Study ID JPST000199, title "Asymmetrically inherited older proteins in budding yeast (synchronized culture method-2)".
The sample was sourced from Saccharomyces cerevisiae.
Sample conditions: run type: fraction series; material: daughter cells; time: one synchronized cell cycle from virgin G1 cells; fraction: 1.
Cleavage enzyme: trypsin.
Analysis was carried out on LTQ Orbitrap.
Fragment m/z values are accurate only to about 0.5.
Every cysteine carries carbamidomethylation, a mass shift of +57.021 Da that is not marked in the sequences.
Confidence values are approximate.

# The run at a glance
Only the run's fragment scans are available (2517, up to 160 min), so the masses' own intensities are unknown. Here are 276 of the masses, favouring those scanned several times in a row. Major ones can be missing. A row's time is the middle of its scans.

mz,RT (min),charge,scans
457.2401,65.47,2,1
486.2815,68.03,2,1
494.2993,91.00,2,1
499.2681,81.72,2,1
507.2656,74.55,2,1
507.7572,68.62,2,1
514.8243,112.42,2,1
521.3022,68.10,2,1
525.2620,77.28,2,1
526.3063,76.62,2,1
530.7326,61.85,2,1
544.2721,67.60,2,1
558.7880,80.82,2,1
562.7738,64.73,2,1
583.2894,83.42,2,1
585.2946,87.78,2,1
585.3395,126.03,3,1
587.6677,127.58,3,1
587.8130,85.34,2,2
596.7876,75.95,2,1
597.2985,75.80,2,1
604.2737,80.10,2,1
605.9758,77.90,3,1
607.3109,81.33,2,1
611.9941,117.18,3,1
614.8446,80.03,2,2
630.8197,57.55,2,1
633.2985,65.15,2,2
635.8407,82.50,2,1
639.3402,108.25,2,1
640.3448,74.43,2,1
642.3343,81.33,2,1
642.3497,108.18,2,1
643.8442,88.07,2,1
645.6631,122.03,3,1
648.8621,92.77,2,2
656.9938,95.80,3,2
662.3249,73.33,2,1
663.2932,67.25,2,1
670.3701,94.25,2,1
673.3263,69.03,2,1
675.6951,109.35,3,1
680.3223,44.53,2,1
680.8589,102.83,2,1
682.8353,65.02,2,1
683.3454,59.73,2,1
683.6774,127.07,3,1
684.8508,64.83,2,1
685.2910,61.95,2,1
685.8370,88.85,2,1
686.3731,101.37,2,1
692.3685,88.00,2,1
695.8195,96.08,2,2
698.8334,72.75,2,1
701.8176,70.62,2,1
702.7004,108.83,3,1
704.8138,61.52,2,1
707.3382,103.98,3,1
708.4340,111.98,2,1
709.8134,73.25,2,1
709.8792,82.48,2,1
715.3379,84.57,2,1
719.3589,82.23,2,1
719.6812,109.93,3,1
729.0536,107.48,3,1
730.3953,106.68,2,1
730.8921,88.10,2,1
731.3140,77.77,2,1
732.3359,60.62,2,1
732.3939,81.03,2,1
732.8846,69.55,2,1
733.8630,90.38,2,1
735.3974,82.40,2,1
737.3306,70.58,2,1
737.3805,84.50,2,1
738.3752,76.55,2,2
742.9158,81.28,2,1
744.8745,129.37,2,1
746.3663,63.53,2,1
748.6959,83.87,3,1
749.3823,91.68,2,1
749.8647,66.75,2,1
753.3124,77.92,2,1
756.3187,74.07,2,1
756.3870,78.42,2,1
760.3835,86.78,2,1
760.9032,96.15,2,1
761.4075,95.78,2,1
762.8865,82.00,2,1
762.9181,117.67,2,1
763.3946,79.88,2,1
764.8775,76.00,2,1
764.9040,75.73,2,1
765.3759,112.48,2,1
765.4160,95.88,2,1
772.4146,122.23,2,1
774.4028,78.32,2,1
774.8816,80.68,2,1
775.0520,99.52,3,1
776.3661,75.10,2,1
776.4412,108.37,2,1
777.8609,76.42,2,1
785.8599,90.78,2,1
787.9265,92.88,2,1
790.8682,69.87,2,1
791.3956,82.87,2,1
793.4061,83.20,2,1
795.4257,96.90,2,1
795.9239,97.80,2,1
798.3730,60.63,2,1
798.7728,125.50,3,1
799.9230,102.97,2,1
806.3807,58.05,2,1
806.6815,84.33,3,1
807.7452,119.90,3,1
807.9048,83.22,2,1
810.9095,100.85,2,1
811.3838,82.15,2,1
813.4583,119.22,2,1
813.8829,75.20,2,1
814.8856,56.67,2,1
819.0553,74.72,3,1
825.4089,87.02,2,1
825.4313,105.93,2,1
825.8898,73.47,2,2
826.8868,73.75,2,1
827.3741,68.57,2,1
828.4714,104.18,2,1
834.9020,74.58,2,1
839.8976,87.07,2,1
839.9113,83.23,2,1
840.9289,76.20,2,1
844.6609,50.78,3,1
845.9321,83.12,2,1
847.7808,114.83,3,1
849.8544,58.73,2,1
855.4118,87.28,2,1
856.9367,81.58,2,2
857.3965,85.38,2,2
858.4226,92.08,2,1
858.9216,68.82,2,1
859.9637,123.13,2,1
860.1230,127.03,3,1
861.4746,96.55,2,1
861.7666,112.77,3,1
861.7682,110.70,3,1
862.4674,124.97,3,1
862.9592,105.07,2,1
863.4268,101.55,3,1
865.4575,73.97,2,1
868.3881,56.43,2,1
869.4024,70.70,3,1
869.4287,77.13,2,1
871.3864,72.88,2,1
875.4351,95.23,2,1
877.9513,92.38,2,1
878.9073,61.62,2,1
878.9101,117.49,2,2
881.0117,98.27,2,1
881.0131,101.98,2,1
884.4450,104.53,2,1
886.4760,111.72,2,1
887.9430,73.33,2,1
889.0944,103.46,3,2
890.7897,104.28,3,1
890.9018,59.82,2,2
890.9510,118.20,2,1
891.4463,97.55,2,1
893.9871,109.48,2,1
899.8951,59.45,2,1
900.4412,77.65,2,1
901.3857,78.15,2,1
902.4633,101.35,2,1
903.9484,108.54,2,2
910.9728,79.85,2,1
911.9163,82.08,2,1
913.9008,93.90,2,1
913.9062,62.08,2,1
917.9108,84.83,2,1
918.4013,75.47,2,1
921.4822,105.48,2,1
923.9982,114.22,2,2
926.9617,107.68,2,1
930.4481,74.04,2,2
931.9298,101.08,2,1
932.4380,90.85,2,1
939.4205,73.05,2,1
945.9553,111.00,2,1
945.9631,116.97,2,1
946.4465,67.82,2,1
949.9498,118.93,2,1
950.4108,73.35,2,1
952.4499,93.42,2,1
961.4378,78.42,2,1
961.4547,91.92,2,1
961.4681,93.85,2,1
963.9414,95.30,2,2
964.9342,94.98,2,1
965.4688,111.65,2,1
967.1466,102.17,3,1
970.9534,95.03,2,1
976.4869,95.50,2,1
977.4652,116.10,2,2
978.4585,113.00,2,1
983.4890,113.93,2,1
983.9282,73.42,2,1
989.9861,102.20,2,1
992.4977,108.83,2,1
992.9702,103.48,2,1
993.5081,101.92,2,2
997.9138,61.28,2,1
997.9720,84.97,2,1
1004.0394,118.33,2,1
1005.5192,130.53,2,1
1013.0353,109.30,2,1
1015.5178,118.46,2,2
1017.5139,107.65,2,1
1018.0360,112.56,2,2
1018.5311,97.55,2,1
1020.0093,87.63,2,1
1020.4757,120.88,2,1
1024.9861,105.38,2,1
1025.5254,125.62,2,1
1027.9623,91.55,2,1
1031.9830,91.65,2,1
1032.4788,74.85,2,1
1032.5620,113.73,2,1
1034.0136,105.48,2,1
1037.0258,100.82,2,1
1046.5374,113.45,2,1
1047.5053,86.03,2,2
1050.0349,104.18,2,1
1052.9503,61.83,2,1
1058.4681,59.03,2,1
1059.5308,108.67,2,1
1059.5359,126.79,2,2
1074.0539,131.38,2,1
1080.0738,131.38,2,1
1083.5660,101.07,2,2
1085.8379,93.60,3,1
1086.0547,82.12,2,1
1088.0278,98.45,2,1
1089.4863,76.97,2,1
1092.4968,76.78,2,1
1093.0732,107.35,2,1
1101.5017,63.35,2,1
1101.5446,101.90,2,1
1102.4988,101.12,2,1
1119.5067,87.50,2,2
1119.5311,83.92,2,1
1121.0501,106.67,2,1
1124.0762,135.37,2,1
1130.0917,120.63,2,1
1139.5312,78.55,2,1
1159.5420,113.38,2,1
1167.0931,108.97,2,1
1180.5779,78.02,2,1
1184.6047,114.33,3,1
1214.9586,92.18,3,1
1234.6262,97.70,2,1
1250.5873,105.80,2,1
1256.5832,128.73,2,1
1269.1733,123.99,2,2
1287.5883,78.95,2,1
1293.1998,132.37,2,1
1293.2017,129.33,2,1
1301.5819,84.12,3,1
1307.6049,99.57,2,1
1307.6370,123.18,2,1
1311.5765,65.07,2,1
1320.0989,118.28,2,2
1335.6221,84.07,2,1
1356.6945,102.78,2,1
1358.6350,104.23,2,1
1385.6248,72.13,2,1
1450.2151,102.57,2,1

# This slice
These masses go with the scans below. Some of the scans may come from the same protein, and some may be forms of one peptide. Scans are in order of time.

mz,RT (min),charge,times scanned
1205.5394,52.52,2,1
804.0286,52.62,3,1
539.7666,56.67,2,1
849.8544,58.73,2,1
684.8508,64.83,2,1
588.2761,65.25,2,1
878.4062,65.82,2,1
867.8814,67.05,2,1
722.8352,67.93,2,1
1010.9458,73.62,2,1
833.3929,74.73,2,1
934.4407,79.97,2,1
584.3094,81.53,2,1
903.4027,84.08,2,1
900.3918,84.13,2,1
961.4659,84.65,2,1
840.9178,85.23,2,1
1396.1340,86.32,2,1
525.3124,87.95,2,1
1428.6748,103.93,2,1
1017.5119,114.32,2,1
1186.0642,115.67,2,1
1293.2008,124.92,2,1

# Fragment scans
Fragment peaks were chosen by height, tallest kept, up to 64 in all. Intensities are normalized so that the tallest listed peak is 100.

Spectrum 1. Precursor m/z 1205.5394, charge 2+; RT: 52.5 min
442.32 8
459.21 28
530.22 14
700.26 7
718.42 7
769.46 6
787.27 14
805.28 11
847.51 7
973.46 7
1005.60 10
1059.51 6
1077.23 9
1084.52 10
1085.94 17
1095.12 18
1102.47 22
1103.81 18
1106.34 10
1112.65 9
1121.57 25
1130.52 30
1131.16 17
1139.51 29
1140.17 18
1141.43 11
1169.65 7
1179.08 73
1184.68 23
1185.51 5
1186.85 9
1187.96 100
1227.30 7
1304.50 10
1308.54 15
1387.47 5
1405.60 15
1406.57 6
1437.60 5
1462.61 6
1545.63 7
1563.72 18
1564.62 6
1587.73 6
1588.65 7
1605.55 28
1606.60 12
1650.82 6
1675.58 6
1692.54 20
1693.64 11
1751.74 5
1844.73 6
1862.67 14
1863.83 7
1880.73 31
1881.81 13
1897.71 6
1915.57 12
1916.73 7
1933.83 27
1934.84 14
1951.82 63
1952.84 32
Peaks accounted for:
y(5): 459.21
y(6): 530.22
y(9): 847.51
y(11): 1005.60
y(12): 1106.34
y(14): 1308.54
y(15): 1437.60
y(17): 1605.55
b(6): 718.42
b(7): 805.28
b(9): 973.46
b(10): 1102.47
b(12): 1304.50
b(13): 1405.60
b(14): 1462.61
b(15): 1563.72
b(16): 1650.82
b(17): 1751.74
b(18): 1880.73
b(19): 1951.82
b(23)(2+): 1139.51
y(17)-H2O: 1587.73
y(17)-NH3: 1588.65
y(18)-NH3: 1675.58
b(6)-H2O: 700.26
b(7)-H2O: 787.27
b(10)-H2O: 1084.52
b(13)-H2O: 1387.47
b(15)-H2O: 1545.63
b(19)-H2O: 1933.83
b(13) isotope: 1406.57
b(15) isotope: 1564.62
y(17) isotope: 1606.60
b(18) isotope: 1881.81
b(19) isotope: 1952.84
Leading candidate: EKETTESPAETTTGTSTEAPSAAN
Match probability: 0.99

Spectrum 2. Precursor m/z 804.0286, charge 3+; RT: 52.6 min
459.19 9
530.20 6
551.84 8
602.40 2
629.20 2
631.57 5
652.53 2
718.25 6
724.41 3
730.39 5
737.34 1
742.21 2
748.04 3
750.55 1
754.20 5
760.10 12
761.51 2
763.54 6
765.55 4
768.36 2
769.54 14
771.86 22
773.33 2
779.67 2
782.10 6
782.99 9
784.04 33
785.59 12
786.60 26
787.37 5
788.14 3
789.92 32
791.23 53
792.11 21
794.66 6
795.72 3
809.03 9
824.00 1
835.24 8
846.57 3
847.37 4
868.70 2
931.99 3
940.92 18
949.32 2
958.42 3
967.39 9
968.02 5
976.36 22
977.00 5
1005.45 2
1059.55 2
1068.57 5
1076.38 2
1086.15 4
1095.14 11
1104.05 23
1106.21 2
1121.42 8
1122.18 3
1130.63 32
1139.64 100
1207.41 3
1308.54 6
Same neutral mass as scan 1, in a different charge state and at about the same time. Recurring here: scan 1's b(6), b(23)(2+), y(5), y(6), y(9), y(11) and y(14).
Peaks accounted for:
y(5): 459.19
y(6): 530.20
y(8): 760.10
y(9): 847.37
y(11): 1005.45
y(13): 1207.41
y(14): 1308.54
b(6): 718.25
b(10)(2+): 551.84
b(11)(2+): 602.40
b(18)(2+): 940.92
b(19)(2+): 976.36
b(22)(2+): 1104.05
b(23)(2+): 1139.64
b(19)-H2O(2+): 967.39
b(22)-H2O(2+): 1095.14
b(23)-H2O(2+): 1130.63
Leading candidate: EKETTESPAETTTGTSTEAPSAAN
Match probability: 0.99

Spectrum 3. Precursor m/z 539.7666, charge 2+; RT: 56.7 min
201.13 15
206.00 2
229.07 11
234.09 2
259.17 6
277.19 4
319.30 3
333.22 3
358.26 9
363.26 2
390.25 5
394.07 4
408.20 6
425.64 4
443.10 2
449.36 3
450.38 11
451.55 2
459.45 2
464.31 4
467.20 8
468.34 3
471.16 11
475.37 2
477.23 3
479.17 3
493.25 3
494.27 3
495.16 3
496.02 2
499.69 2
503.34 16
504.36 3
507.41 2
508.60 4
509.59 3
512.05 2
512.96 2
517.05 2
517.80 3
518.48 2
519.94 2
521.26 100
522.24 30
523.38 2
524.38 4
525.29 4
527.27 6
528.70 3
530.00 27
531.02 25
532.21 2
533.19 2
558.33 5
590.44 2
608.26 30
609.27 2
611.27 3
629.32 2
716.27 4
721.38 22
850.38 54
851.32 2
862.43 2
Peaks accounted for:
y(3): 363.26
y(4): 450.38
y(5): 521.26
y(6): 608.26
y(7): 721.38
y(8): 850.38
b(2): 229.07
b(3): 358.26
b(4): 471.16
b(5): 558.33
b(6): 629.32
b(7): 716.27
y(5)-H2O: 503.34
b(6)-H2O: 611.27
a(2): 201.13
y(4) isotope: 451.55
y(5)-H2O isotope: 504.36
y(5) isotope: 522.24
y(6) isotope: 609.27
y(8) isotope: 851.32
Leading candidate: DIEISASESK
Match probability: 0.99

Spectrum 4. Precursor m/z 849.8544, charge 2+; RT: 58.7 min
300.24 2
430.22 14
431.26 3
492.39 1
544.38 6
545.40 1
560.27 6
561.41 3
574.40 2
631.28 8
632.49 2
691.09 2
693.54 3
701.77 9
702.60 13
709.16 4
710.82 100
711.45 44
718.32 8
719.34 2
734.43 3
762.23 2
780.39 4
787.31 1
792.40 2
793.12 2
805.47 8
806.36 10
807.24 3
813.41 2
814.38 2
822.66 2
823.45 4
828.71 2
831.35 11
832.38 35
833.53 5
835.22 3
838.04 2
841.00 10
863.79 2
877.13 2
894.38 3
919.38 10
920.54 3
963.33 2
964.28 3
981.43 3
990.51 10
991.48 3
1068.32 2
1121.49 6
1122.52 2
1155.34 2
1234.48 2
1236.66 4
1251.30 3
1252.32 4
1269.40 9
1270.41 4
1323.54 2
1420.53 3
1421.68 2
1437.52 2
Peaks accounted for:
y(4): 430.22
y(5): 544.38
y(6): 631.28
y(7): 718.32
y(8): 805.47
y(9): 919.38
y(10): 990.51
y(11): 1121.49
y(12): 1236.66
y(14)(2+): 710.82
y(15)(2+): 792.40
b(6): 709.16
b(7): 780.39
b(8): 894.38
b(9): 981.43
b(10): 1068.32
b(11): 1155.34
b(12): 1269.40
b(14): 1437.52
y(14)-H2O(2+): 701.77
b(5)-H2O: 560.27
b(9)-NH3: 964.28
b(12)-H2O: 1251.30
b(12)-NH3: 1252.32
prec-H2O(2+): 841.00
y(4) isotope: 431.26
y(5) isotope: 545.40
y(7) isotope: 719.34
y(9) isotope: 920.54
y(10) isotope: 991.48
y(11) isotope: 1122.52
b(12) isotope: 1270.41
Leading candidate: DYPSDMANSSSNPASR
Match probability: 0.99

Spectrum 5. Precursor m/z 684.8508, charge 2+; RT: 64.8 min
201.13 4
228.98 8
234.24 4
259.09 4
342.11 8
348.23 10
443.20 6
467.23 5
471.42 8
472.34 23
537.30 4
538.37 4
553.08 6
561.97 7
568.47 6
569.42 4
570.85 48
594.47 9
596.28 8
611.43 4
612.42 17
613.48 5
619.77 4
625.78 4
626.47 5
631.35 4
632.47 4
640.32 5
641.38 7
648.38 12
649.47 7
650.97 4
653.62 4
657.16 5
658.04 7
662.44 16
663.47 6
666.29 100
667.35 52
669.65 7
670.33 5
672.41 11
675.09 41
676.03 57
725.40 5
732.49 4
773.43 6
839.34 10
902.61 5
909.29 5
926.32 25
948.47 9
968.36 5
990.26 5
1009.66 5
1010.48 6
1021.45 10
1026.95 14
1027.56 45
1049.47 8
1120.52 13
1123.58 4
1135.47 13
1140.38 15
Peaks accounted for:
y(4): 467.23
y(5): 596.28
y(6): 725.40
y(7): 839.34
y(8): 926.32
y(9): 1027.56
y(10): 1140.38
y(10)(2+): 570.85
b(2): 228.98
b(3): 342.11
b(4): 443.20
y(8)-NH3: 909.29
y(9)-NH3: 1010.48
a(2): 201.13
prec-H2O(2+): 676.03
Leading candidate: DIITSNEELNSK(+6.02)
Match probability: 0.99

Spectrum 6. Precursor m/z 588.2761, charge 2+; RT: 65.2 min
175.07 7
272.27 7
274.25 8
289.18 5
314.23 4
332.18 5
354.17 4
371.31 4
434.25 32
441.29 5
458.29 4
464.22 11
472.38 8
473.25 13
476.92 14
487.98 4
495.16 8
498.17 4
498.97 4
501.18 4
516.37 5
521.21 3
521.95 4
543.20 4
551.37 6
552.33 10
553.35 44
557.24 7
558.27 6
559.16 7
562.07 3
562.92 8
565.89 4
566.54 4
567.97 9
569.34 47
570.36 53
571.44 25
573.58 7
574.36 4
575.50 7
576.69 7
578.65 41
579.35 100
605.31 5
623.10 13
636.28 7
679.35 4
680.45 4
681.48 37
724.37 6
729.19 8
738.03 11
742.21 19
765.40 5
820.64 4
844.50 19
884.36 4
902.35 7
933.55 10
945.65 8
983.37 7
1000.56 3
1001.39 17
Peaks accounted for:
y(4): 553.35
y(5): 681.48
y(6): 844.50
y(7): 945.65
y(7)(2+): 473.25
b(3): 332.18
b(4): 495.16
b(5): 623.10
b(3)-H2O: 314.23
b(5)-H2O: 605.31
prec-H2O(2+): 579.35
Leading candidate: DDTYQLCVR(+6.02)
Match probability: 0.98

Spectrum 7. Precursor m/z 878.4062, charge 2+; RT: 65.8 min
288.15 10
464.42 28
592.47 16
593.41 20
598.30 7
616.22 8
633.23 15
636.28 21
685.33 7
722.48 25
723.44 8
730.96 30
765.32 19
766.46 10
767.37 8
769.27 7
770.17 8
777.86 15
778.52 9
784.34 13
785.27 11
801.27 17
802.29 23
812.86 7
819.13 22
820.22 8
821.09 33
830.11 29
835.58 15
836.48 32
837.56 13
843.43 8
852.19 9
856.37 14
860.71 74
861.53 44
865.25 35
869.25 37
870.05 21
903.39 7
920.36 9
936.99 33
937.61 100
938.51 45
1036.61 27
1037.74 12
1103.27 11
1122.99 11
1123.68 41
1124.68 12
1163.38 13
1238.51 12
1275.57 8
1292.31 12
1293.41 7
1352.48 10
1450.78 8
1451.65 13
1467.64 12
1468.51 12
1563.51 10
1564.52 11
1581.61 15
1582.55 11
Peaks accounted for:
y(4): 464.42
y(5): 593.41
y(6): 722.48
y(7): 836.48
y(8): 937.61
y(9): 1036.61
y(10): 1123.68
y(13): 1467.64
y(14)(2+): 777.86
b(6): 633.23
b(9): 920.36
b(11): 1163.38
y(13)-NH3: 1450.78
b(6)-NH3: 616.22
b(8)-H2O: 801.27
b(8)-NH3: 802.29
b(9)-NH3: 903.39
b(12)-NH3: 1275.57
prec-H2O(2+): 869.25
y(6) isotope: 723.44
y(7) isotope: 837.56
y(8) isotope: 938.51
y(9) isotope: 1037.74
y(10) isotope: 1124.68
y(13) isotope: 1468.51
Leading candidate: NSSDNDSVTNEEGLIR(+6.02)
Match probability: 0.99

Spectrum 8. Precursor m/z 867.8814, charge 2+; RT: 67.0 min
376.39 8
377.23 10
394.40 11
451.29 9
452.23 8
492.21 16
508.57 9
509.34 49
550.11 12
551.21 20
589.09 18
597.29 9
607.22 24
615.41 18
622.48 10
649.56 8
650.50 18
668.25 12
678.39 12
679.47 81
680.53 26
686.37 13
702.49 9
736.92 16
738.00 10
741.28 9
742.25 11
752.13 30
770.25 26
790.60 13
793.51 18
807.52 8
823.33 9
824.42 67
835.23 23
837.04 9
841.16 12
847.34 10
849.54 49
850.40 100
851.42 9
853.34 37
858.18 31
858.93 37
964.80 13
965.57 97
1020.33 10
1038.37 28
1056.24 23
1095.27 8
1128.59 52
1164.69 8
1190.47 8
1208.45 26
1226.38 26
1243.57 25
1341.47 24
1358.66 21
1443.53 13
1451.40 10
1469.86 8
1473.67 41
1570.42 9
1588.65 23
Peaks accounted for:
y(3): 394.40
y(4): 509.34
y(6): 679.47
y(7): 807.52
y(9): 965.57
y(10): 1128.59
y(11): 1243.57
y(12): 1358.66
y(13): 1473.67
b(4): 492.21
b(5): 607.22
b(6): 770.25
b(9): 1056.24
b(11): 1226.38
b(12): 1341.47
b(5)-H2O: 589.09
b(6)-H2O: 752.13
b(7)-H2O: 853.34
b(9)-H2O: 1038.37
b(11)-H2O: 1208.45
a(6): 742.25
y(3)-NH3 or b(3): 377.23
y(5) or y(11)(2+): 622.48
prec-H2O(2+): 858.93
y(6) isotope: 680.53
Leading candidate: TCDDDYTGQGIDQLK(+6.02)
Match probability: 0.99

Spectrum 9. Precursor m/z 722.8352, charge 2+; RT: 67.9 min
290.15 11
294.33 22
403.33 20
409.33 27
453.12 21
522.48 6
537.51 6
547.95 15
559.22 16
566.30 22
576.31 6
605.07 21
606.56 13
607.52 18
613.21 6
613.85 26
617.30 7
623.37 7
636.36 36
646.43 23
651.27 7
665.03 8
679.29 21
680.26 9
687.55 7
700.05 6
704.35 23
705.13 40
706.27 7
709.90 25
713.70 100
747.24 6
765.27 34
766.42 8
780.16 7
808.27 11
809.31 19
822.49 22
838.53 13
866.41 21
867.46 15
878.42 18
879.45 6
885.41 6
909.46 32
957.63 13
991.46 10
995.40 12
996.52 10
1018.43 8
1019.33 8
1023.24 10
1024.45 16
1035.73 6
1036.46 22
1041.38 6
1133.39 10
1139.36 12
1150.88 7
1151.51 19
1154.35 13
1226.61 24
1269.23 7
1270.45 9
Peaks accounted for:
y(2): 294.33
y(3): 409.33
y(4): 522.48
y(5): 636.36
y(6): 765.27
y(7): 822.49
y(8): 909.46
y(9): 1024.45
y(11): 1226.61
y(11)(2+): 613.85
y(12)(2+): 687.55
b(6): 623.37
b(8): 809.31
b(10): 1036.46
b(11): 1151.51
b(10)-H2O: 1018.43
b(11)-H2O: 1133.39
prec-H2O(2+): 713.70
y(6) isotope: 766.42
Leading candidate: AFSDDSGENIDLR(+6.02)
Match probability: 0.99

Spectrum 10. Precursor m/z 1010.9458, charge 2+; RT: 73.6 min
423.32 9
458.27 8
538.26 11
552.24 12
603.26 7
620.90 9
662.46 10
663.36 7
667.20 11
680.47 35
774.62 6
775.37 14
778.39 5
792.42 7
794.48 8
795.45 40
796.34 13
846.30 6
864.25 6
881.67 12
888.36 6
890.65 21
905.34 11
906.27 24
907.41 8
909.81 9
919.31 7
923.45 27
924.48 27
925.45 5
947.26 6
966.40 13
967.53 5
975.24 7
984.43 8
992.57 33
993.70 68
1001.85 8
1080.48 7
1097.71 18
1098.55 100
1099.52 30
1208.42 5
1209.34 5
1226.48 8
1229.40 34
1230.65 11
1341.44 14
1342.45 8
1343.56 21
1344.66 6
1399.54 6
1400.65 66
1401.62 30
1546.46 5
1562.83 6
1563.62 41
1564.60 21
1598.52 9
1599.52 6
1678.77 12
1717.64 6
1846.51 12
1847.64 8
Peaks accounted for:
y(3): 423.32
y(4): 552.24
y(5): 680.47
y(6): 795.45
y(9): 1098.55
y(10): 1229.40
y(11): 1343.56
y(12): 1400.65
y(13): 1563.62
y(14): 1678.77
y(15)(2+): 890.65
y(16)(2+): 947.26
b(5): 458.27
b(8): 792.42
b(9): 923.45
b(11): 1097.71
b(12): 1226.48
b(13): 1341.44
b(15): 1598.52
y(5)-H2O: 662.46
y(6)-NH3: 778.39
y(15)-H2O(2+): 881.67
b(6)-H2O: 603.26
b(8)-NH3: 775.37
b(9)-H2O: 905.34
b(10)-H2O: 992.57
b(12)-H2O: 1208.42
prec-H2O(2+): 1001.85
y(6) isotope: 796.34
y(9) isotope: 1099.52
b(13) isotope: 1342.45
y(11) isotope: 1344.66
y(12) isotope: 1401.62
y(13) isotope: 1564.60
b(15) isotope: 1599.52
Leading candidate: AGITDYGNMSSEDQELER(+6.02)
Match probability: 0.99

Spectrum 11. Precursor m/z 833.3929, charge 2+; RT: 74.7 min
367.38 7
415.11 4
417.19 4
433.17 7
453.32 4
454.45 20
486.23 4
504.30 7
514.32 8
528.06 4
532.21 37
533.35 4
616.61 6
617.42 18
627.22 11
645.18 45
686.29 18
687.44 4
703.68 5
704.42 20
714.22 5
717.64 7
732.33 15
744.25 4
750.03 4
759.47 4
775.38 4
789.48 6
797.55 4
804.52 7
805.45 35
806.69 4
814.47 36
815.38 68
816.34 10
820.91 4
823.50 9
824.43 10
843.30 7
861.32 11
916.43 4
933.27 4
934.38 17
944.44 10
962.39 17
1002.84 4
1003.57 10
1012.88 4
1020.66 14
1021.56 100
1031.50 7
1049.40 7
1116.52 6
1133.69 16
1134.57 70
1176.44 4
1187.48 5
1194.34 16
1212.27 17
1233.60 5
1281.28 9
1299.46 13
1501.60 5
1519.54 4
Peaks accounted for:
y(3): 367.38
y(4): 454.45
y(6): 704.42
y(7): 805.45
y(9): 1021.56
y(10): 1134.57
y(11): 1233.60
b(4): 433.17
b(5): 532.21
b(6): 645.18
b(7): 732.33
b(8): 861.32
b(9): 962.39
b(10): 1049.40
b(12): 1299.46
y(6)-H2O: 686.29
y(8)-H2O: 916.43
y(9)-H2O: 1003.57
y(10)-H2O: 1116.52
b(4)-H2O: 415.11
b(5)-H2O: 514.32
b(6)-H2O: 627.22
b(7)-H2O: 714.22
b(8)-H2O: 843.30
b(9)-H2O: 944.44
b(10)-H2O: 1031.50
b(11)-H2O: 1194.34
a(5): 504.30
y(5) or y(11)(2+): 617.42
y(8) or a(9): 934.38
prec-H2O(2+): 824.43
b(5) isotope: 533.35
Leading candidate: DSDDVISETSYSTLK(+6.02)
Match probability: 0.99

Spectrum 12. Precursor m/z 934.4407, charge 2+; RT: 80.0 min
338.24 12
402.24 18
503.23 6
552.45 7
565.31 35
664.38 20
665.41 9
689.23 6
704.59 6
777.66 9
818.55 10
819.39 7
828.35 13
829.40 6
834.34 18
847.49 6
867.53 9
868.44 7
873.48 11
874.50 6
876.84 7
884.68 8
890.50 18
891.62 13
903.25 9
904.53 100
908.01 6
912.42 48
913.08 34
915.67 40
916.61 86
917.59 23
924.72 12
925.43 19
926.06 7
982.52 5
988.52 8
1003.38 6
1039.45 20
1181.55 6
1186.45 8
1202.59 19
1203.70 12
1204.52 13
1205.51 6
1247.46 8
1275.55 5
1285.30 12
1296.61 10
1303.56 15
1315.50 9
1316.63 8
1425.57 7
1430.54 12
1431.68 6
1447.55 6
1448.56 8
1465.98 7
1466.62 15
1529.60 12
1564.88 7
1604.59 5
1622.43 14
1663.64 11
Peaks accounted for:
y(4): 402.24
y(5): 565.31
y(6): 664.38
y(10): 1181.55
y(11): 1296.61
y(12): 1425.57
y(14)(2+): 834.34
b(10): 1204.52
b(11): 1303.56
b(12): 1466.62
b(10)-H2O: 1186.45
b(12)-H2O: 1448.56
b(14)-H2O: 1604.59
a(11): 1275.55
y(7) or y(13)(2+): 777.66
prec-H2O(2+): 925.43
y(6) isotope: 665.41
b(10) isotope: 1205.51
Leading candidate: TVIEEDDECIVYGVAR
Match probability: 0.99

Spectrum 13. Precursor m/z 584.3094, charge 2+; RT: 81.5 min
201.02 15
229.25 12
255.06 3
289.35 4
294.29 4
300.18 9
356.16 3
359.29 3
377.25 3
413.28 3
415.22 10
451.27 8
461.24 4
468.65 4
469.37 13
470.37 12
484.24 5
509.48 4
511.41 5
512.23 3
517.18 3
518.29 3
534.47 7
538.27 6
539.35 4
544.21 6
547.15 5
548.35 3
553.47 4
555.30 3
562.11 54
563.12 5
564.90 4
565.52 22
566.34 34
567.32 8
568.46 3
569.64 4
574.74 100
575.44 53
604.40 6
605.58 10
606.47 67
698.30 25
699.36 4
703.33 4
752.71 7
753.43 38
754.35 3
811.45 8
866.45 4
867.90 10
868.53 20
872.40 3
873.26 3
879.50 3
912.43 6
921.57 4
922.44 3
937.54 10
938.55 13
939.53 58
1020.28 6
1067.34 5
Peaks accounted for:
y(4): 509.48
y(5): 606.47
y(6): 753.43
y(6)(2+): 377.25
y(7): 868.53
y(8): 939.53
b(2): 229.25
b(3): 300.18
b(4): 415.22
b(5): 562.11
y(8)-H2O: 921.57
b(5)-H2O: 544.21
a(2): 201.02
prec-H2O(2+): 575.44
b(5) isotope: 563.12
y(6) isotope: 754.35
Leading candidate: DIADFPTLNR(+6.02)
Match probability: 0.99

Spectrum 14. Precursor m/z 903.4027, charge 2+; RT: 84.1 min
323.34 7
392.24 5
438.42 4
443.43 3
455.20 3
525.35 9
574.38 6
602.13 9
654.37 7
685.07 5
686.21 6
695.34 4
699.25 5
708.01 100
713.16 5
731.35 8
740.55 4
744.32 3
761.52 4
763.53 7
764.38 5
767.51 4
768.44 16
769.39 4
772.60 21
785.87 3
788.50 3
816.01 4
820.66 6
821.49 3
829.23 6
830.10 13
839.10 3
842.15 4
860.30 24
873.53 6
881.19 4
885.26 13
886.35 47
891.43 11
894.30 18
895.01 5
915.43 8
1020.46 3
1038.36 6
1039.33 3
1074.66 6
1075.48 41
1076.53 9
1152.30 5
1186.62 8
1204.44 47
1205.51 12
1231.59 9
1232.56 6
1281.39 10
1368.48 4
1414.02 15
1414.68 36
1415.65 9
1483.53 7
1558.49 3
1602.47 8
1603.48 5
Peaks accounted for:
y(3): 323.34
y(4): 438.42
y(5): 525.35
y(6): 654.37
y(7): 768.44
y(8): 915.43
y(9): 1075.48
y(10): 1204.44
y(12): 1414.68
y(12)(2+): 708.01
y(13)(2+): 772.60
y(14)(2+): 830.10
b(3): 392.24
b(6): 731.35
b(7): 891.43
b(8): 1038.36
b(10): 1281.39
b(11): 1368.48
b(12): 1483.53
y(10)-H2O: 1186.62
b(8)-H2O: 1020.46
a(5): 574.38
prec-H2O(2+): 894.30
y(7) isotope: 769.39
b(8) isotope: 1039.33
y(9) isotope: 1076.53
y(10) isotope: 1205.51
y(12) isotope: 1415.65
Leading candidate: FDEPIECFNESDLGK(+6.02)
Match probability: 0.99

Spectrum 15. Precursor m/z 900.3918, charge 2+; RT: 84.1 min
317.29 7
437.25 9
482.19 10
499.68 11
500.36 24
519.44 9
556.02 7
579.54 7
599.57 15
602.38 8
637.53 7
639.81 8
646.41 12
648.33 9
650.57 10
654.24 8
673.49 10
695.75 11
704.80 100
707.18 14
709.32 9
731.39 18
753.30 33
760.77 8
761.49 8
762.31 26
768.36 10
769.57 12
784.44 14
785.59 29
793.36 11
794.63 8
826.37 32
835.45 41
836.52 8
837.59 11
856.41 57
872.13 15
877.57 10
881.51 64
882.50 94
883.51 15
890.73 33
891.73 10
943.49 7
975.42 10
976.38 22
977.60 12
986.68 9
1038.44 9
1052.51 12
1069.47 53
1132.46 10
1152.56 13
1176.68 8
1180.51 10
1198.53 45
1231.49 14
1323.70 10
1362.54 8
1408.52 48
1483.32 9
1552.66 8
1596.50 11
Against scan 14, this peptide measures about 6.02 Da lighter. The peaks in common include that scan's b(6) and b(8). Moved by the same mass: that scan's y(3) to 317.29, y(5) to 519.44, y(6) to 648.33, y(7) to 762.31, y(9) to 1069.47.
Peaks accounted for:
y(3): 317.29
y(5): 519.44
y(6): 648.33
y(7): 762.31
y(9): 1069.47
y(10): 1198.53
y(12): 1408.52
y(12)(2+): 704.80
y(13)(2+): 769.57
b(5): 602.38
b(6): 731.39
b(8): 1038.44
b(9): 1152.56
b(13): 1596.50
y(9)-NH3: 1052.51
y(10)-H2O: 1180.51
Leading candidate: FDEPIECFNESDLGK
Match probability: 0.99

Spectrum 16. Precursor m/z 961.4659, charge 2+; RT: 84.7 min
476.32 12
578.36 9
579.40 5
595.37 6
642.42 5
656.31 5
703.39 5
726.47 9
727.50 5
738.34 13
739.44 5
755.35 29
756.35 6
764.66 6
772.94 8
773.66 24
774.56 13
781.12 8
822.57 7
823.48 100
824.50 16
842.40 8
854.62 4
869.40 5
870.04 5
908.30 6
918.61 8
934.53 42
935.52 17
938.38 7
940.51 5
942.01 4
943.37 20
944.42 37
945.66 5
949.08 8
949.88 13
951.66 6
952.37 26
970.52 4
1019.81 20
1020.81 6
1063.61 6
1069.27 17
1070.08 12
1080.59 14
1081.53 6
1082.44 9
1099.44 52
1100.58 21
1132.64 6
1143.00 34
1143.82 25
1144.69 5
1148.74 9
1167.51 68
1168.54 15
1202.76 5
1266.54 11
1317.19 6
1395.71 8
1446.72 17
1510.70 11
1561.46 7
Peaks accounted for:
y(5): 595.37
y(6): 726.47
y(7): 823.48
y(9): 1080.59
y(10): 1167.51
y(11): 1266.54
y(12): 1395.71
y(13): 1510.70
y(15)(2+): 869.40
b(6): 656.31
b(7): 755.35
b(8): 842.40
b(9): 970.52
b(10): 1099.44
y(5)-NH3: 578.36
b(7)-NH3: 738.34
b(10)-NH3: 1082.44
b(7)-NH3 isotope: 739.44
b(7) isotope: 756.35
y(7) isotope: 824.50
b(10) isotope: 1100.58
y(10) isotope: 1168.54
Leading candidate: AINIDEVSQEPMLDADR(+6.02)
Match probability: 0.99

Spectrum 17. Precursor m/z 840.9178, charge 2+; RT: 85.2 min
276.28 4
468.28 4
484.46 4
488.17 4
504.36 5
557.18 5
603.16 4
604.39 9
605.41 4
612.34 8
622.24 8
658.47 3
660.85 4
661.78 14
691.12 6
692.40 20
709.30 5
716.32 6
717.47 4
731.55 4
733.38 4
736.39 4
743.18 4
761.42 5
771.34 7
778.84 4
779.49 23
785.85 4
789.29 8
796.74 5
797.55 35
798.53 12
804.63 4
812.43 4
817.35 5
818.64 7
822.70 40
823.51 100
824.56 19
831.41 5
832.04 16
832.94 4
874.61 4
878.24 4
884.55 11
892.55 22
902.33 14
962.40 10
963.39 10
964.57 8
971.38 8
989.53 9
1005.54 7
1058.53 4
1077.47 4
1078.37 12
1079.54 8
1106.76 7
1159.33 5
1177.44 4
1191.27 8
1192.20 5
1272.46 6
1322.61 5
Peaks accounted for:
y(6): 692.40
y(7): 779.49
y(8): 892.55
y(9): 1005.54
y(10): 1106.76
b(8): 789.29
b(9): 902.33
b(10): 989.53
b(6)-H2O: 557.18
b(7)-H2O: 658.47
b(8)-H2O: 771.34
b(9)-H2O: 884.55
b(10)-H2O: 971.38
b(11)-H2O: 1058.53
prec-H2O(2+): 832.04
Leading candidate: TDSEAATLISSTIDTR
Match probability: 0.99

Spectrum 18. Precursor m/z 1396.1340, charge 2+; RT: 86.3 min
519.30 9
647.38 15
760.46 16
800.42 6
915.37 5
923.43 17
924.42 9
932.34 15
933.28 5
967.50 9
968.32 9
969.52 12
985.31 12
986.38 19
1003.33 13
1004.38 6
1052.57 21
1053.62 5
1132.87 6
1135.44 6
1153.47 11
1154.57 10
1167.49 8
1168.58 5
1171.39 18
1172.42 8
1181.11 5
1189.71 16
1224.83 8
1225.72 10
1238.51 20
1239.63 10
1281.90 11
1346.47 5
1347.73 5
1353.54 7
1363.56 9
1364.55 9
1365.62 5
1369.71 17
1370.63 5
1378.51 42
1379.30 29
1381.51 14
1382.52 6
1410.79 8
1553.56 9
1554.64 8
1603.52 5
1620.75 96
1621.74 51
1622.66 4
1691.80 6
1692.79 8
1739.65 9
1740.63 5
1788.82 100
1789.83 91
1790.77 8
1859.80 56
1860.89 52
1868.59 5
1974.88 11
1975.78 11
Peaks accounted for:
y(4): 519.30
y(5): 647.38
y(6): 760.46
y(7): 923.43
y(8): 1052.57
y(9): 1167.49
y(10): 1238.51
y(11): 1353.54
y(14): 1620.75
y(15): 1691.80
y(16): 1788.82
y(17): 1859.80
y(18): 1974.88
y(22)(2+): 1189.71
y(24)(2+): 1281.90
b(9): 932.34
b(10): 1003.33
b(12): 1171.39
b(14): 1381.51
b(16): 1553.56
b(18): 1739.65
b(19): 1868.59
b(8)-NH3: 800.42
b(9)-NH3: 915.37
b(10)-H2O: 985.31
b(10)-NH3: 986.38
b(12)-H2O: 1153.47
b(14)-H2O: 1363.56
y(7) isotope: 924.42
b(9) isotope: 933.28
b(10) isotope: 1004.38
y(8) isotope: 1053.62
y(9) isotope: 1168.58
b(12) isotope: 1172.42
y(10) isotope: 1239.63
b(14)-H2O isotope: 1364.55
b(14) isotope: 1382.52
b(16) isotope: 1554.64
y(14) isotope: 1621.74
y(15) isotope: 1692.79
b(18) isotope: 1740.63
y(16) isotope: 1789.83
y(17) isotope: 1860.89
y(18) isotope: 1975.78
Leading candidate: NDIANSTTDAPAPIGDADEYIQNETR
Match probability: 0.99

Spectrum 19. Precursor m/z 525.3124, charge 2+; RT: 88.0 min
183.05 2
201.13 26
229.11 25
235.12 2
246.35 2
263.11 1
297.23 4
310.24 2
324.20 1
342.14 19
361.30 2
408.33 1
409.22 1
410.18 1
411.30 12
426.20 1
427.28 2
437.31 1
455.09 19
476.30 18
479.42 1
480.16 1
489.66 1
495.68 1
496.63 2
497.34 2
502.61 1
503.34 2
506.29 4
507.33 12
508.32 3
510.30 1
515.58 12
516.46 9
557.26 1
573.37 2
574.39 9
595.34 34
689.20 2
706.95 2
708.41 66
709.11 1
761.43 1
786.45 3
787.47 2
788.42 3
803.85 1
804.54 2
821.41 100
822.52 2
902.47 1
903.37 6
Peaks accounted for:
y(5): 595.34
y(6): 708.41
y(7): 821.41
y(7)(2+): 411.30
b(2): 229.11
b(3): 342.14
y(7)-NH3: 804.54
a(2): 201.13
y(7) isotope: 822.52
Leading candidate: DIIILDDVK(+6.02)
Match probability: 0.60
Close rivals: anything else (prob. 0.40)

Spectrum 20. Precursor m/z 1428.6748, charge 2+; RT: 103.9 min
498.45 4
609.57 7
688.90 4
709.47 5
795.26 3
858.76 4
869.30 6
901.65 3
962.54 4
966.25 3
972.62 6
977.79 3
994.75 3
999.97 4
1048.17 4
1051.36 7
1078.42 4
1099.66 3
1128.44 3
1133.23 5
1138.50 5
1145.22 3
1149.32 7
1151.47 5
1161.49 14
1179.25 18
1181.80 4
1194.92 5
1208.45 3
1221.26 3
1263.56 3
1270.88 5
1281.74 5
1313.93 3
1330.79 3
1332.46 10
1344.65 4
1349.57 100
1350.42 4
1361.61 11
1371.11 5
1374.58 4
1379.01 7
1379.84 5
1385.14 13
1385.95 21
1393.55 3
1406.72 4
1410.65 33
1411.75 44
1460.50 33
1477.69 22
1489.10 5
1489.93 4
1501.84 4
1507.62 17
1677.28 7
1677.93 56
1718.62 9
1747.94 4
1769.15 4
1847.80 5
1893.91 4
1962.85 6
Peaks accounted for:
y(7): 795.26
y(10): 1051.36
y(11): 1138.50
y(13): 1349.57
y(14): 1477.69
y(16): 1677.93
y(18): 1847.80
y(19): 1962.85
y(26)(2+): 1371.11
b(11): 1179.25
b(14): 1507.62
b(16): 1718.62
y(13)-NH3: 1332.46
y(14)-NH3: 1460.50
b(11)-H2O: 1161.49
b(13)-H2O: 1361.61
a(11): 1151.47
y(13) isotope: 1350.42
Leading candidate: DLCSITGFDGISLQPNSGAQGEYTGLR
Match probability: 0.90

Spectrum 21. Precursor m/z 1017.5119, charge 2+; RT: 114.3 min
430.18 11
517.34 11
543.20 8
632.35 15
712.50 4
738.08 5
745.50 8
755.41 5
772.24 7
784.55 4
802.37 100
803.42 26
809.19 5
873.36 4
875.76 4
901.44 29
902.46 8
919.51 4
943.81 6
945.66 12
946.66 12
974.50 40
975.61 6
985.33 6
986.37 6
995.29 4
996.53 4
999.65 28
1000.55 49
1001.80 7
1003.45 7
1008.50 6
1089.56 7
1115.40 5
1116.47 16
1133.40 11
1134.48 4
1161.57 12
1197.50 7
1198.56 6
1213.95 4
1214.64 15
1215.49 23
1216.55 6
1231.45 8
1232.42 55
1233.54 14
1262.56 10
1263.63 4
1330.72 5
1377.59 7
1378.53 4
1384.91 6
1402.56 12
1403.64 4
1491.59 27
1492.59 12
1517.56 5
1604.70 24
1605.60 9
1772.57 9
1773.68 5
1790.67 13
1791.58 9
Peaks accounted for:
y(4): 517.34
y(5): 632.35
y(6): 745.50
y(7): 802.37
y(8): 901.44
y(10): 1161.57
y(11): 1262.56
y(12): 1377.59
y(13): 1491.59
b(5): 543.20
b(7): 772.24
b(8): 873.36
b(10): 1133.40
b(11): 1232.42
b(13): 1402.56
b(14): 1517.56
b(16): 1790.67
y(9)-H2O: 996.53
b(7)-NH3: 755.41
b(9)-NH3: 1003.45
b(10)-H2O: 1115.40
b(10)-NH3: 1116.47
b(11)-H2O: 1214.64
b(11)-NH3: 1215.49
y(3) or b(4): 430.18
y(14) or b(15): 1604.70
prec-H2O(2+): 1008.50
y(7) isotope: 803.42
y(8) isotope: 902.46
b(10) isotope: 1134.48
b(11)-NH3 isotope: 1216.55
b(11) isotope: 1233.54
y(11) isotope: 1263.63
y(12) isotope: 1378.53
b(13) isotope: 1403.64
y(13) isotope: 1492.59
b(16) isotope: 1791.58
Leading candidate: TDNVINDTFLVGLDSWPK
Match probability: 0.99

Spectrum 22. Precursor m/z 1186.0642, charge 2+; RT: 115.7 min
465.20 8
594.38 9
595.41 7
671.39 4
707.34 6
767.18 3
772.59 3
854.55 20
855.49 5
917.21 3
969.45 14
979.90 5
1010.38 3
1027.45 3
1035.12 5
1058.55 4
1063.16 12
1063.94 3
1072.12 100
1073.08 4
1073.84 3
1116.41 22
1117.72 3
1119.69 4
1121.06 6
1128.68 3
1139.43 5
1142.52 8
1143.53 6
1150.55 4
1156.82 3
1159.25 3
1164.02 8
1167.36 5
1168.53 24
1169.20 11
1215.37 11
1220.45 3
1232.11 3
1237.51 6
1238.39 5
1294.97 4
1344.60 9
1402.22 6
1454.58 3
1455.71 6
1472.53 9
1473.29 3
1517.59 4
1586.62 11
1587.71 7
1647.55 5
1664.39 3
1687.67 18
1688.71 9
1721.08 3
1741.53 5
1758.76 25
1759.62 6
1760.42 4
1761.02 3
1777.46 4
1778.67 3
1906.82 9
Peaks accounted for:
y(4): 465.20
y(5): 594.38
y(6): 707.34
y(7): 854.55
y(8): 969.45
y(9): 1116.41
y(10): 1215.37
y(11): 1344.60
y(12): 1472.53
y(13): 1586.62
y(14): 1687.67
y(15): 1758.76
y(17)(2+): 979.90
y(19)(2+): 1072.12
b(10): 1027.45
b(14): 1517.59
b(17): 1906.82
y(12)-H2O: 1454.58
y(12)-NH3: 1455.71
y(19)-H2O(2+): 1063.16
b(10)-NH3: 1010.38
b(11)-NH3: 1139.43
b(12)-H2O: 1237.51
b(15)-NH3: 1647.55
y(7) isotope: 855.49
y(13) isotope: 1587.71
y(14) isotope: 1688.71
y(15) isotope: 1759.62
Leading candidate: DLPSSIATNQEVFDFLESCAK
Match probability: 0.99

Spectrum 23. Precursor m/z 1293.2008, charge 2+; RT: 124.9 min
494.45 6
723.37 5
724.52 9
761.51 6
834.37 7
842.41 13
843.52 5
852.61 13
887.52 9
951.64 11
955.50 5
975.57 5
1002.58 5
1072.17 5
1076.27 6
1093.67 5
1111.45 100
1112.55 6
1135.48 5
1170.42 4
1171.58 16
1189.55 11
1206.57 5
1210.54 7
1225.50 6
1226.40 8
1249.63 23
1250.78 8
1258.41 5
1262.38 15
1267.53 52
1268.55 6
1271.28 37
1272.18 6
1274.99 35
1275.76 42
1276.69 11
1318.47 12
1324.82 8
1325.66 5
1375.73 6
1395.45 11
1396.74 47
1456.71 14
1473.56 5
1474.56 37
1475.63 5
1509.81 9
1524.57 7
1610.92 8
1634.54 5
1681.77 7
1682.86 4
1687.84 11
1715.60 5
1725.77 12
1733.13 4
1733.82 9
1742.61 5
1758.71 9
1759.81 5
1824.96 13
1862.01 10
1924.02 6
Peaks accounted for:
y(8): 852.61
y(9): 951.64
y(24)(2+): 1249.63
b(17): 1733.82
y(8)-H2O: 834.37
Leading candidate: STTIIQTVSPPSPPLDVHATPLASR
Match probability: 0.60
Close rivals: anything else (prob. 0.40)

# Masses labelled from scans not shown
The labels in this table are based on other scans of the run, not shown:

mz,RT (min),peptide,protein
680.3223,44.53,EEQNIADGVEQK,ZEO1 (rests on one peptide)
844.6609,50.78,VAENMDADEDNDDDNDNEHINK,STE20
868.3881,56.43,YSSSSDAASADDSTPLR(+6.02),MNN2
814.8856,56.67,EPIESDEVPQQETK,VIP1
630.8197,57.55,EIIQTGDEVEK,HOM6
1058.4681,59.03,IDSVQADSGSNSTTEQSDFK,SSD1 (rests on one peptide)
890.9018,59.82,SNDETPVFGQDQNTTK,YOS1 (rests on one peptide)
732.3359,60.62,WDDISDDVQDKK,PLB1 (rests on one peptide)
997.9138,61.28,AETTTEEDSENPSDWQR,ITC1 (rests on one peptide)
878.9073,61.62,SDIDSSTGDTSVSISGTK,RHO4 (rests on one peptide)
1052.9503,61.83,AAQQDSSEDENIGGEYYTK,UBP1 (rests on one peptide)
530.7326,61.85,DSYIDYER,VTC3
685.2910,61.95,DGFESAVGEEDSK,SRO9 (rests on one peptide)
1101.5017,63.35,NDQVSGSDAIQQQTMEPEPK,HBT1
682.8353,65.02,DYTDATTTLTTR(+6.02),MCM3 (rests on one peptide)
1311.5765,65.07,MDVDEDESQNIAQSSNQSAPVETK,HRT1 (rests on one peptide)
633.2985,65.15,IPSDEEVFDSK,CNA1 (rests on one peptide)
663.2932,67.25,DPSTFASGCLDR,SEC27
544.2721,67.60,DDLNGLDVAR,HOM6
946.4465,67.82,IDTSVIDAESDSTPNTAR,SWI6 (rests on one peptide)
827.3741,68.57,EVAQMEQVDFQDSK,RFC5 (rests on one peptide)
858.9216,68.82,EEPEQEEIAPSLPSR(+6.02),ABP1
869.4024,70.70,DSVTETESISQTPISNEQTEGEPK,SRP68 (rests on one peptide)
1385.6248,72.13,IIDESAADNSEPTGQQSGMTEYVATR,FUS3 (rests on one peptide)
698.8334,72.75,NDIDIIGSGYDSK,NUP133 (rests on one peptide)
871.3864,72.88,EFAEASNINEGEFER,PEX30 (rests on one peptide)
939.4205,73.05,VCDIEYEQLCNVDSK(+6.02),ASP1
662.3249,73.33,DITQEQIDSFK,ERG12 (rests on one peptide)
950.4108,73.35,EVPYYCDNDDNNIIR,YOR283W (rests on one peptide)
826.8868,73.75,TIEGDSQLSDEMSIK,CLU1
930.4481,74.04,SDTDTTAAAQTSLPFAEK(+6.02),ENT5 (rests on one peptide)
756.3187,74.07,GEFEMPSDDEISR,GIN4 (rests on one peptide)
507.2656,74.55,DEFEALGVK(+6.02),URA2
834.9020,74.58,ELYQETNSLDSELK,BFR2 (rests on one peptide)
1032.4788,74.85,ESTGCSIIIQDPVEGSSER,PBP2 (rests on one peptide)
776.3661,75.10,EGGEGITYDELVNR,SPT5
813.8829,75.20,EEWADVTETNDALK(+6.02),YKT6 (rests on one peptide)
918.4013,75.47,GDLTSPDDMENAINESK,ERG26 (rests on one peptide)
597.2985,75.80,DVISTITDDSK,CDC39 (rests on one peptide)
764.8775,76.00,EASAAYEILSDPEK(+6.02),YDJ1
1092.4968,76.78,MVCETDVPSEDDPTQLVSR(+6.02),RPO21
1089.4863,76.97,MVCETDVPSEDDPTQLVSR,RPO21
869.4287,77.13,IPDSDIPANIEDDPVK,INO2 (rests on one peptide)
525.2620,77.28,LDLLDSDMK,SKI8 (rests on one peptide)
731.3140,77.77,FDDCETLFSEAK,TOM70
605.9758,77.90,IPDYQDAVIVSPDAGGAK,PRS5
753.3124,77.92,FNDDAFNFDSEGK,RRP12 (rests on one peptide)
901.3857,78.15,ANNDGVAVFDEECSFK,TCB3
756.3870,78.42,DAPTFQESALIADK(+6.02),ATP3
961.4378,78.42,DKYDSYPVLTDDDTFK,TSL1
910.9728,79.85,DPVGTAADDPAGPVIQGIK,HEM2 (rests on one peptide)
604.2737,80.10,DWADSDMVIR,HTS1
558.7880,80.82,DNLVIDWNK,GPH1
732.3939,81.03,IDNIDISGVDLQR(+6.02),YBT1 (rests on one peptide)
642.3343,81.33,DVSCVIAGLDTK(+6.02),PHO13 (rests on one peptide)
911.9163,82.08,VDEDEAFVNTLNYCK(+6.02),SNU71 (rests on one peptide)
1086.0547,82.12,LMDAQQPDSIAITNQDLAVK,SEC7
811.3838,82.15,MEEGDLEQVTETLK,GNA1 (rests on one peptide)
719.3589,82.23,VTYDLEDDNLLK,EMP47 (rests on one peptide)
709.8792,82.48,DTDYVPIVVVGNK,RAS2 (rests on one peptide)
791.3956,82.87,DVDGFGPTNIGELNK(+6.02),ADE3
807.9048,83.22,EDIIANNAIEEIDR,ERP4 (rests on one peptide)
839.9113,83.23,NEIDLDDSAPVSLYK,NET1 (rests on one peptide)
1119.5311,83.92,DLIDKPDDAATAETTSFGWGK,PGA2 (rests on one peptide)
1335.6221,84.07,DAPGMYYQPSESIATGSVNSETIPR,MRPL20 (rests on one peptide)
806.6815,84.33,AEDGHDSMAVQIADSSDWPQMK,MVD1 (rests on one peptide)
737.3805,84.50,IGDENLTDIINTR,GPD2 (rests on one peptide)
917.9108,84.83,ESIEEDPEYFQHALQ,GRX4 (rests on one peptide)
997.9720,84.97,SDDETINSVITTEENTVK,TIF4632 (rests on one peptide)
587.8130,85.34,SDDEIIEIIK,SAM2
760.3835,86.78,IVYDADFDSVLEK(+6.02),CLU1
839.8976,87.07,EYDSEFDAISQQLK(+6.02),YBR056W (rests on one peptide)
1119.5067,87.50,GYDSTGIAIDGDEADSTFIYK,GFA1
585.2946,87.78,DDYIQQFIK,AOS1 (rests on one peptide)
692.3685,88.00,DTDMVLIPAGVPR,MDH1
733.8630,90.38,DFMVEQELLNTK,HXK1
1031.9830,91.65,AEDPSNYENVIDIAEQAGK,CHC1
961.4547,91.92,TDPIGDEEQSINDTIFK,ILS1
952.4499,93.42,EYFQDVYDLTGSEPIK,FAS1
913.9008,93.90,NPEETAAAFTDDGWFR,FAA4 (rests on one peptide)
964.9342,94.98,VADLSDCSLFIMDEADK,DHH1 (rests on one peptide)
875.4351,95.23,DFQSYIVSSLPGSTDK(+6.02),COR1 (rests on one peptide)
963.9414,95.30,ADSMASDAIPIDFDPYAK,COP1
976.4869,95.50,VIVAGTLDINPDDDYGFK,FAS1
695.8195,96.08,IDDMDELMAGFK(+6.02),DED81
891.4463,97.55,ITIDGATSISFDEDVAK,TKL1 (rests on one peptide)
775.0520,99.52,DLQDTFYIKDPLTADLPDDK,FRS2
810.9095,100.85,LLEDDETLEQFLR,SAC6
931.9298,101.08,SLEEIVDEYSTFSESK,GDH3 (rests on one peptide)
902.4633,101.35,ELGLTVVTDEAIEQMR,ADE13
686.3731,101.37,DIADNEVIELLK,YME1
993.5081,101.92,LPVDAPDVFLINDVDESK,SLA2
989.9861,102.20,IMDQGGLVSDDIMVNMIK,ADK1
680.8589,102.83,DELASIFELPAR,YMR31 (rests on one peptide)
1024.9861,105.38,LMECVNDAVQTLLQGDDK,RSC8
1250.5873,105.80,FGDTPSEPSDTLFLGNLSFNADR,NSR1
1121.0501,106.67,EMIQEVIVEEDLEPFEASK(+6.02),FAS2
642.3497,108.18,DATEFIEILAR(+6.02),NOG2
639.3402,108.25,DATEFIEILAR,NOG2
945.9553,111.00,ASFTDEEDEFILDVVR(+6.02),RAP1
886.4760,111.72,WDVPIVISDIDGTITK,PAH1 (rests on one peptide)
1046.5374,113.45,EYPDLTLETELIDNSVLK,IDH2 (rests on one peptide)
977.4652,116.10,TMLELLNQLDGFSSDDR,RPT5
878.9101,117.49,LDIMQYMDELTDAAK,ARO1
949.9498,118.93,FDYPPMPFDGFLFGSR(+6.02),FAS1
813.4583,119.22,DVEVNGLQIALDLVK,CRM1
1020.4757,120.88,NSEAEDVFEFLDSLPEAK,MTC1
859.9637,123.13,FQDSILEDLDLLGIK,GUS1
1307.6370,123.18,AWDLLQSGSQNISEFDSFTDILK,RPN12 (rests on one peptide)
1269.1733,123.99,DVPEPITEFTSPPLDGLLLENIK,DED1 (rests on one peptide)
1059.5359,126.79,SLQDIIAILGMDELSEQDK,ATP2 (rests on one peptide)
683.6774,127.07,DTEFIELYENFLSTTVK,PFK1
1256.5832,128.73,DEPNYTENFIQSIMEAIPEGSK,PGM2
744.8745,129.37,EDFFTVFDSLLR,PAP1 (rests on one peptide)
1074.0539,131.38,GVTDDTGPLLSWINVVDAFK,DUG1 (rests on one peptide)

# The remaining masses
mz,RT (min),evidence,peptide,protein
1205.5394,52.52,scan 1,EKETTESPAETTTGTSTEAPSAAN,NCL1
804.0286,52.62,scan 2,EKETTESPAETTTGTSTEAPSAAN,NCL1
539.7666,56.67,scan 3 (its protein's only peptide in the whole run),DIEISASESK,RRP45 (rests on one peptide)
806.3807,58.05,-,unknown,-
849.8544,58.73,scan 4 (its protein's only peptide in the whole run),DYPSDMANSSSNPASR,HAP1 (rests on one peptide)
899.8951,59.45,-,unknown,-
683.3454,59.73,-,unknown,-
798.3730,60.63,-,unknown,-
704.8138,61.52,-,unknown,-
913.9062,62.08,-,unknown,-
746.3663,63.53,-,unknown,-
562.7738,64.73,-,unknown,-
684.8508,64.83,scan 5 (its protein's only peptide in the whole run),DIITSNEELNSK(+6.02),KRE5 (rests on one peptide)
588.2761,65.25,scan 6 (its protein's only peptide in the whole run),DDTYQLCVR(+6.02),RPN3 (rests on one peptide)
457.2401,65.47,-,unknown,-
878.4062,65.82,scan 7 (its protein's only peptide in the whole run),NSSDNDSVTNEEGLIR(+6.02),SOF1 (rests on one peptide)
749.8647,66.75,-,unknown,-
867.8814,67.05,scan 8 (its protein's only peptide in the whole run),TCDDDYTGQGIDQLK(+6.02),CDC21 (rests on one peptide)
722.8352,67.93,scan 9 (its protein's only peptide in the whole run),AFSDDSGENIDLR(+6.02),TOM1 (rests on one peptide)
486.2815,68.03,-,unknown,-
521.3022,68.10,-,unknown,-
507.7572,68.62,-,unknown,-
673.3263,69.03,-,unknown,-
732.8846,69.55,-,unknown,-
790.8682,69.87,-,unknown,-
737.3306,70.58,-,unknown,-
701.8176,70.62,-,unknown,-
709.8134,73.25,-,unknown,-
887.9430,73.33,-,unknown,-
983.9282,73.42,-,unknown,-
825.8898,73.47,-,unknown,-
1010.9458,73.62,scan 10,AGITDYGNMSSEDQELER(+6.02),SPT6
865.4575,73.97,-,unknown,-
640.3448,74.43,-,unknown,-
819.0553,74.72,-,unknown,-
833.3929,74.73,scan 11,DSDDVISETSYSTLK(+6.02),TCB3
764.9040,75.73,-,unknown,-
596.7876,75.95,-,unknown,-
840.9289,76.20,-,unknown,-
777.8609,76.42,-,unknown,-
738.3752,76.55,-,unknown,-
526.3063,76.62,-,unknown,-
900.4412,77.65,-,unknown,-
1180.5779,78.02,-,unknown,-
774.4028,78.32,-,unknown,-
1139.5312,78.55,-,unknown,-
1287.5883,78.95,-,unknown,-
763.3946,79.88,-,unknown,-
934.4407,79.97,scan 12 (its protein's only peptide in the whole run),TVIEEDDECIVYGVAR,IRC24 (rests on one peptide)
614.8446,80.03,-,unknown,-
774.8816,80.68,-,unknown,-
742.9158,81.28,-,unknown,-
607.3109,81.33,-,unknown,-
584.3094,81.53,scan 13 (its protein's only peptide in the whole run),DIADFPTLNR(+6.02),MGR1 (rests on one peptide)
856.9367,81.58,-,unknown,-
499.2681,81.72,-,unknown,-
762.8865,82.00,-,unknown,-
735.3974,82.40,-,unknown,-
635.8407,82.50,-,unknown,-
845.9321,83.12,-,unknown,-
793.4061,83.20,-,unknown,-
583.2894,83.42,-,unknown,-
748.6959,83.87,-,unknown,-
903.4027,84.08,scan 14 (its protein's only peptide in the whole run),FDEPIECFNESDLGK(+6.02),CCS1 (rests on one peptide)
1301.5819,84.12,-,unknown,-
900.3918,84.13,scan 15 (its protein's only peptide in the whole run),FDEPIECFNESDLGK,CCS1 (rests on one peptide)
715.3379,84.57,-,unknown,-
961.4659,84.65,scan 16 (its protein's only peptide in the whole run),AINIDEVSQEPMLDADR(+6.02),SEC8 (rests on one peptide)
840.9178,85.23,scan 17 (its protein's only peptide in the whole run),TDSEAATLISSTIDTR,ICL1 (rests on one peptide)
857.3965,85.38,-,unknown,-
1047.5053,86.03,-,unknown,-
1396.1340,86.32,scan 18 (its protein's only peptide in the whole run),NDIANSTTDAPAPIGDADEYIQNETR,GOS1 (rests on one peptide)
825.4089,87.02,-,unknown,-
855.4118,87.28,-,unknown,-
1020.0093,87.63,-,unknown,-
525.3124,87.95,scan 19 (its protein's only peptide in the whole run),DIIILDDVK(+6.02) (uncertain),"LSM12, if the peptide is right (rests on one peptide)"
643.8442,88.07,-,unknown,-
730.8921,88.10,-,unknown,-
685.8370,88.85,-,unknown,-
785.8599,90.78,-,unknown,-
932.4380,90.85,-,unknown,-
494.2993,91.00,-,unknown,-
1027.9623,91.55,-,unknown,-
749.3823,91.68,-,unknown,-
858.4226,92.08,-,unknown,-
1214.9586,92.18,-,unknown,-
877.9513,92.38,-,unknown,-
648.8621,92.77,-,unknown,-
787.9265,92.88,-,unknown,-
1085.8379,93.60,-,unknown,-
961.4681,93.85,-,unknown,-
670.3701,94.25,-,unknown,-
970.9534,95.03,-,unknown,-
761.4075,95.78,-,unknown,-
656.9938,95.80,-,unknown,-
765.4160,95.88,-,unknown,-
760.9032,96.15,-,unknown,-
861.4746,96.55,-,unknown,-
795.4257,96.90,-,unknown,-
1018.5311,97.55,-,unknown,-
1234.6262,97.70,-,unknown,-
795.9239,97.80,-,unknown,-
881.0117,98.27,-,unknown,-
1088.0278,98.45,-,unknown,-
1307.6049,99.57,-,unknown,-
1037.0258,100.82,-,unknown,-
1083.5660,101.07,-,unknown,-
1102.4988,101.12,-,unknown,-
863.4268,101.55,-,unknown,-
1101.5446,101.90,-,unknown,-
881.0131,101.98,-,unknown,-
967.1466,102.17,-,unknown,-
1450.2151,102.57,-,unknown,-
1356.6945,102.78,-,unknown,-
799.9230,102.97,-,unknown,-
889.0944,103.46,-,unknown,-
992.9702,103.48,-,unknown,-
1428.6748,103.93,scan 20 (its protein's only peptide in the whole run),DLCSITGFDGISLQPNSGAQGEYTGLR,GCV2 (rests on one peptide)
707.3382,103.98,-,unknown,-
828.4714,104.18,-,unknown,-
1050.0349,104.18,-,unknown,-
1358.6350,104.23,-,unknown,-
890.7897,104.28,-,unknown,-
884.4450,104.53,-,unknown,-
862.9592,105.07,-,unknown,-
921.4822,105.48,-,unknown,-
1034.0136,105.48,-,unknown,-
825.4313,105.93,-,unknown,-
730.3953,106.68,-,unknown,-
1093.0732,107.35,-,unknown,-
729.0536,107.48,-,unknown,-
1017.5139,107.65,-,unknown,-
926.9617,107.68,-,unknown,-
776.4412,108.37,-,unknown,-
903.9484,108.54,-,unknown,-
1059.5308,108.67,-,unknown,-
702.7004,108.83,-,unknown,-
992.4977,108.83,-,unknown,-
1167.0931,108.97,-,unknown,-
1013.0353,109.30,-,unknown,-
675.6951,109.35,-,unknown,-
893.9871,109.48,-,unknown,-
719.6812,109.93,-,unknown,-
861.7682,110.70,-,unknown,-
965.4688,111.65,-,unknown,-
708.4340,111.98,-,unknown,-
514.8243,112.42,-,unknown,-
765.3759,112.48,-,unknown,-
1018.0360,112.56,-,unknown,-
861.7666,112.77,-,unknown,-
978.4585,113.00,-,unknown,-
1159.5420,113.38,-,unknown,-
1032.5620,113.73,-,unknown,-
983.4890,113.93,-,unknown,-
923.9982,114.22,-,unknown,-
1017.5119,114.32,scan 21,TDNVINDTFLVGLDSWPK,MSC1
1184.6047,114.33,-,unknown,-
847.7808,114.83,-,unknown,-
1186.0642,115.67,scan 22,DLPSSIATNQEVFDFLESCAK,ACO2
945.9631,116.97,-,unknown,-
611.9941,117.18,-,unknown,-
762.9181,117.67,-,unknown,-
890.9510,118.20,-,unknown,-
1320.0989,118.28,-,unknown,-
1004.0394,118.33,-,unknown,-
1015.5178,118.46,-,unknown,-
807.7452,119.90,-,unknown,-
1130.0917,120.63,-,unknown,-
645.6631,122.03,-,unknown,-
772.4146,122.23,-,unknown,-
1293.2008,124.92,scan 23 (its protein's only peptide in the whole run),STTIIQTVSPPSPPLDVHATPLASR (uncertain),"YOX1, if the peptide is right (rests on one peptide)"
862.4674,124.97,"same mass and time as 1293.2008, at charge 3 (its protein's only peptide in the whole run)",STTIIQTVSPPSPPLDVHATPLASR (uncertain),"YOX1, if the peptide is right (rests on one peptide)"
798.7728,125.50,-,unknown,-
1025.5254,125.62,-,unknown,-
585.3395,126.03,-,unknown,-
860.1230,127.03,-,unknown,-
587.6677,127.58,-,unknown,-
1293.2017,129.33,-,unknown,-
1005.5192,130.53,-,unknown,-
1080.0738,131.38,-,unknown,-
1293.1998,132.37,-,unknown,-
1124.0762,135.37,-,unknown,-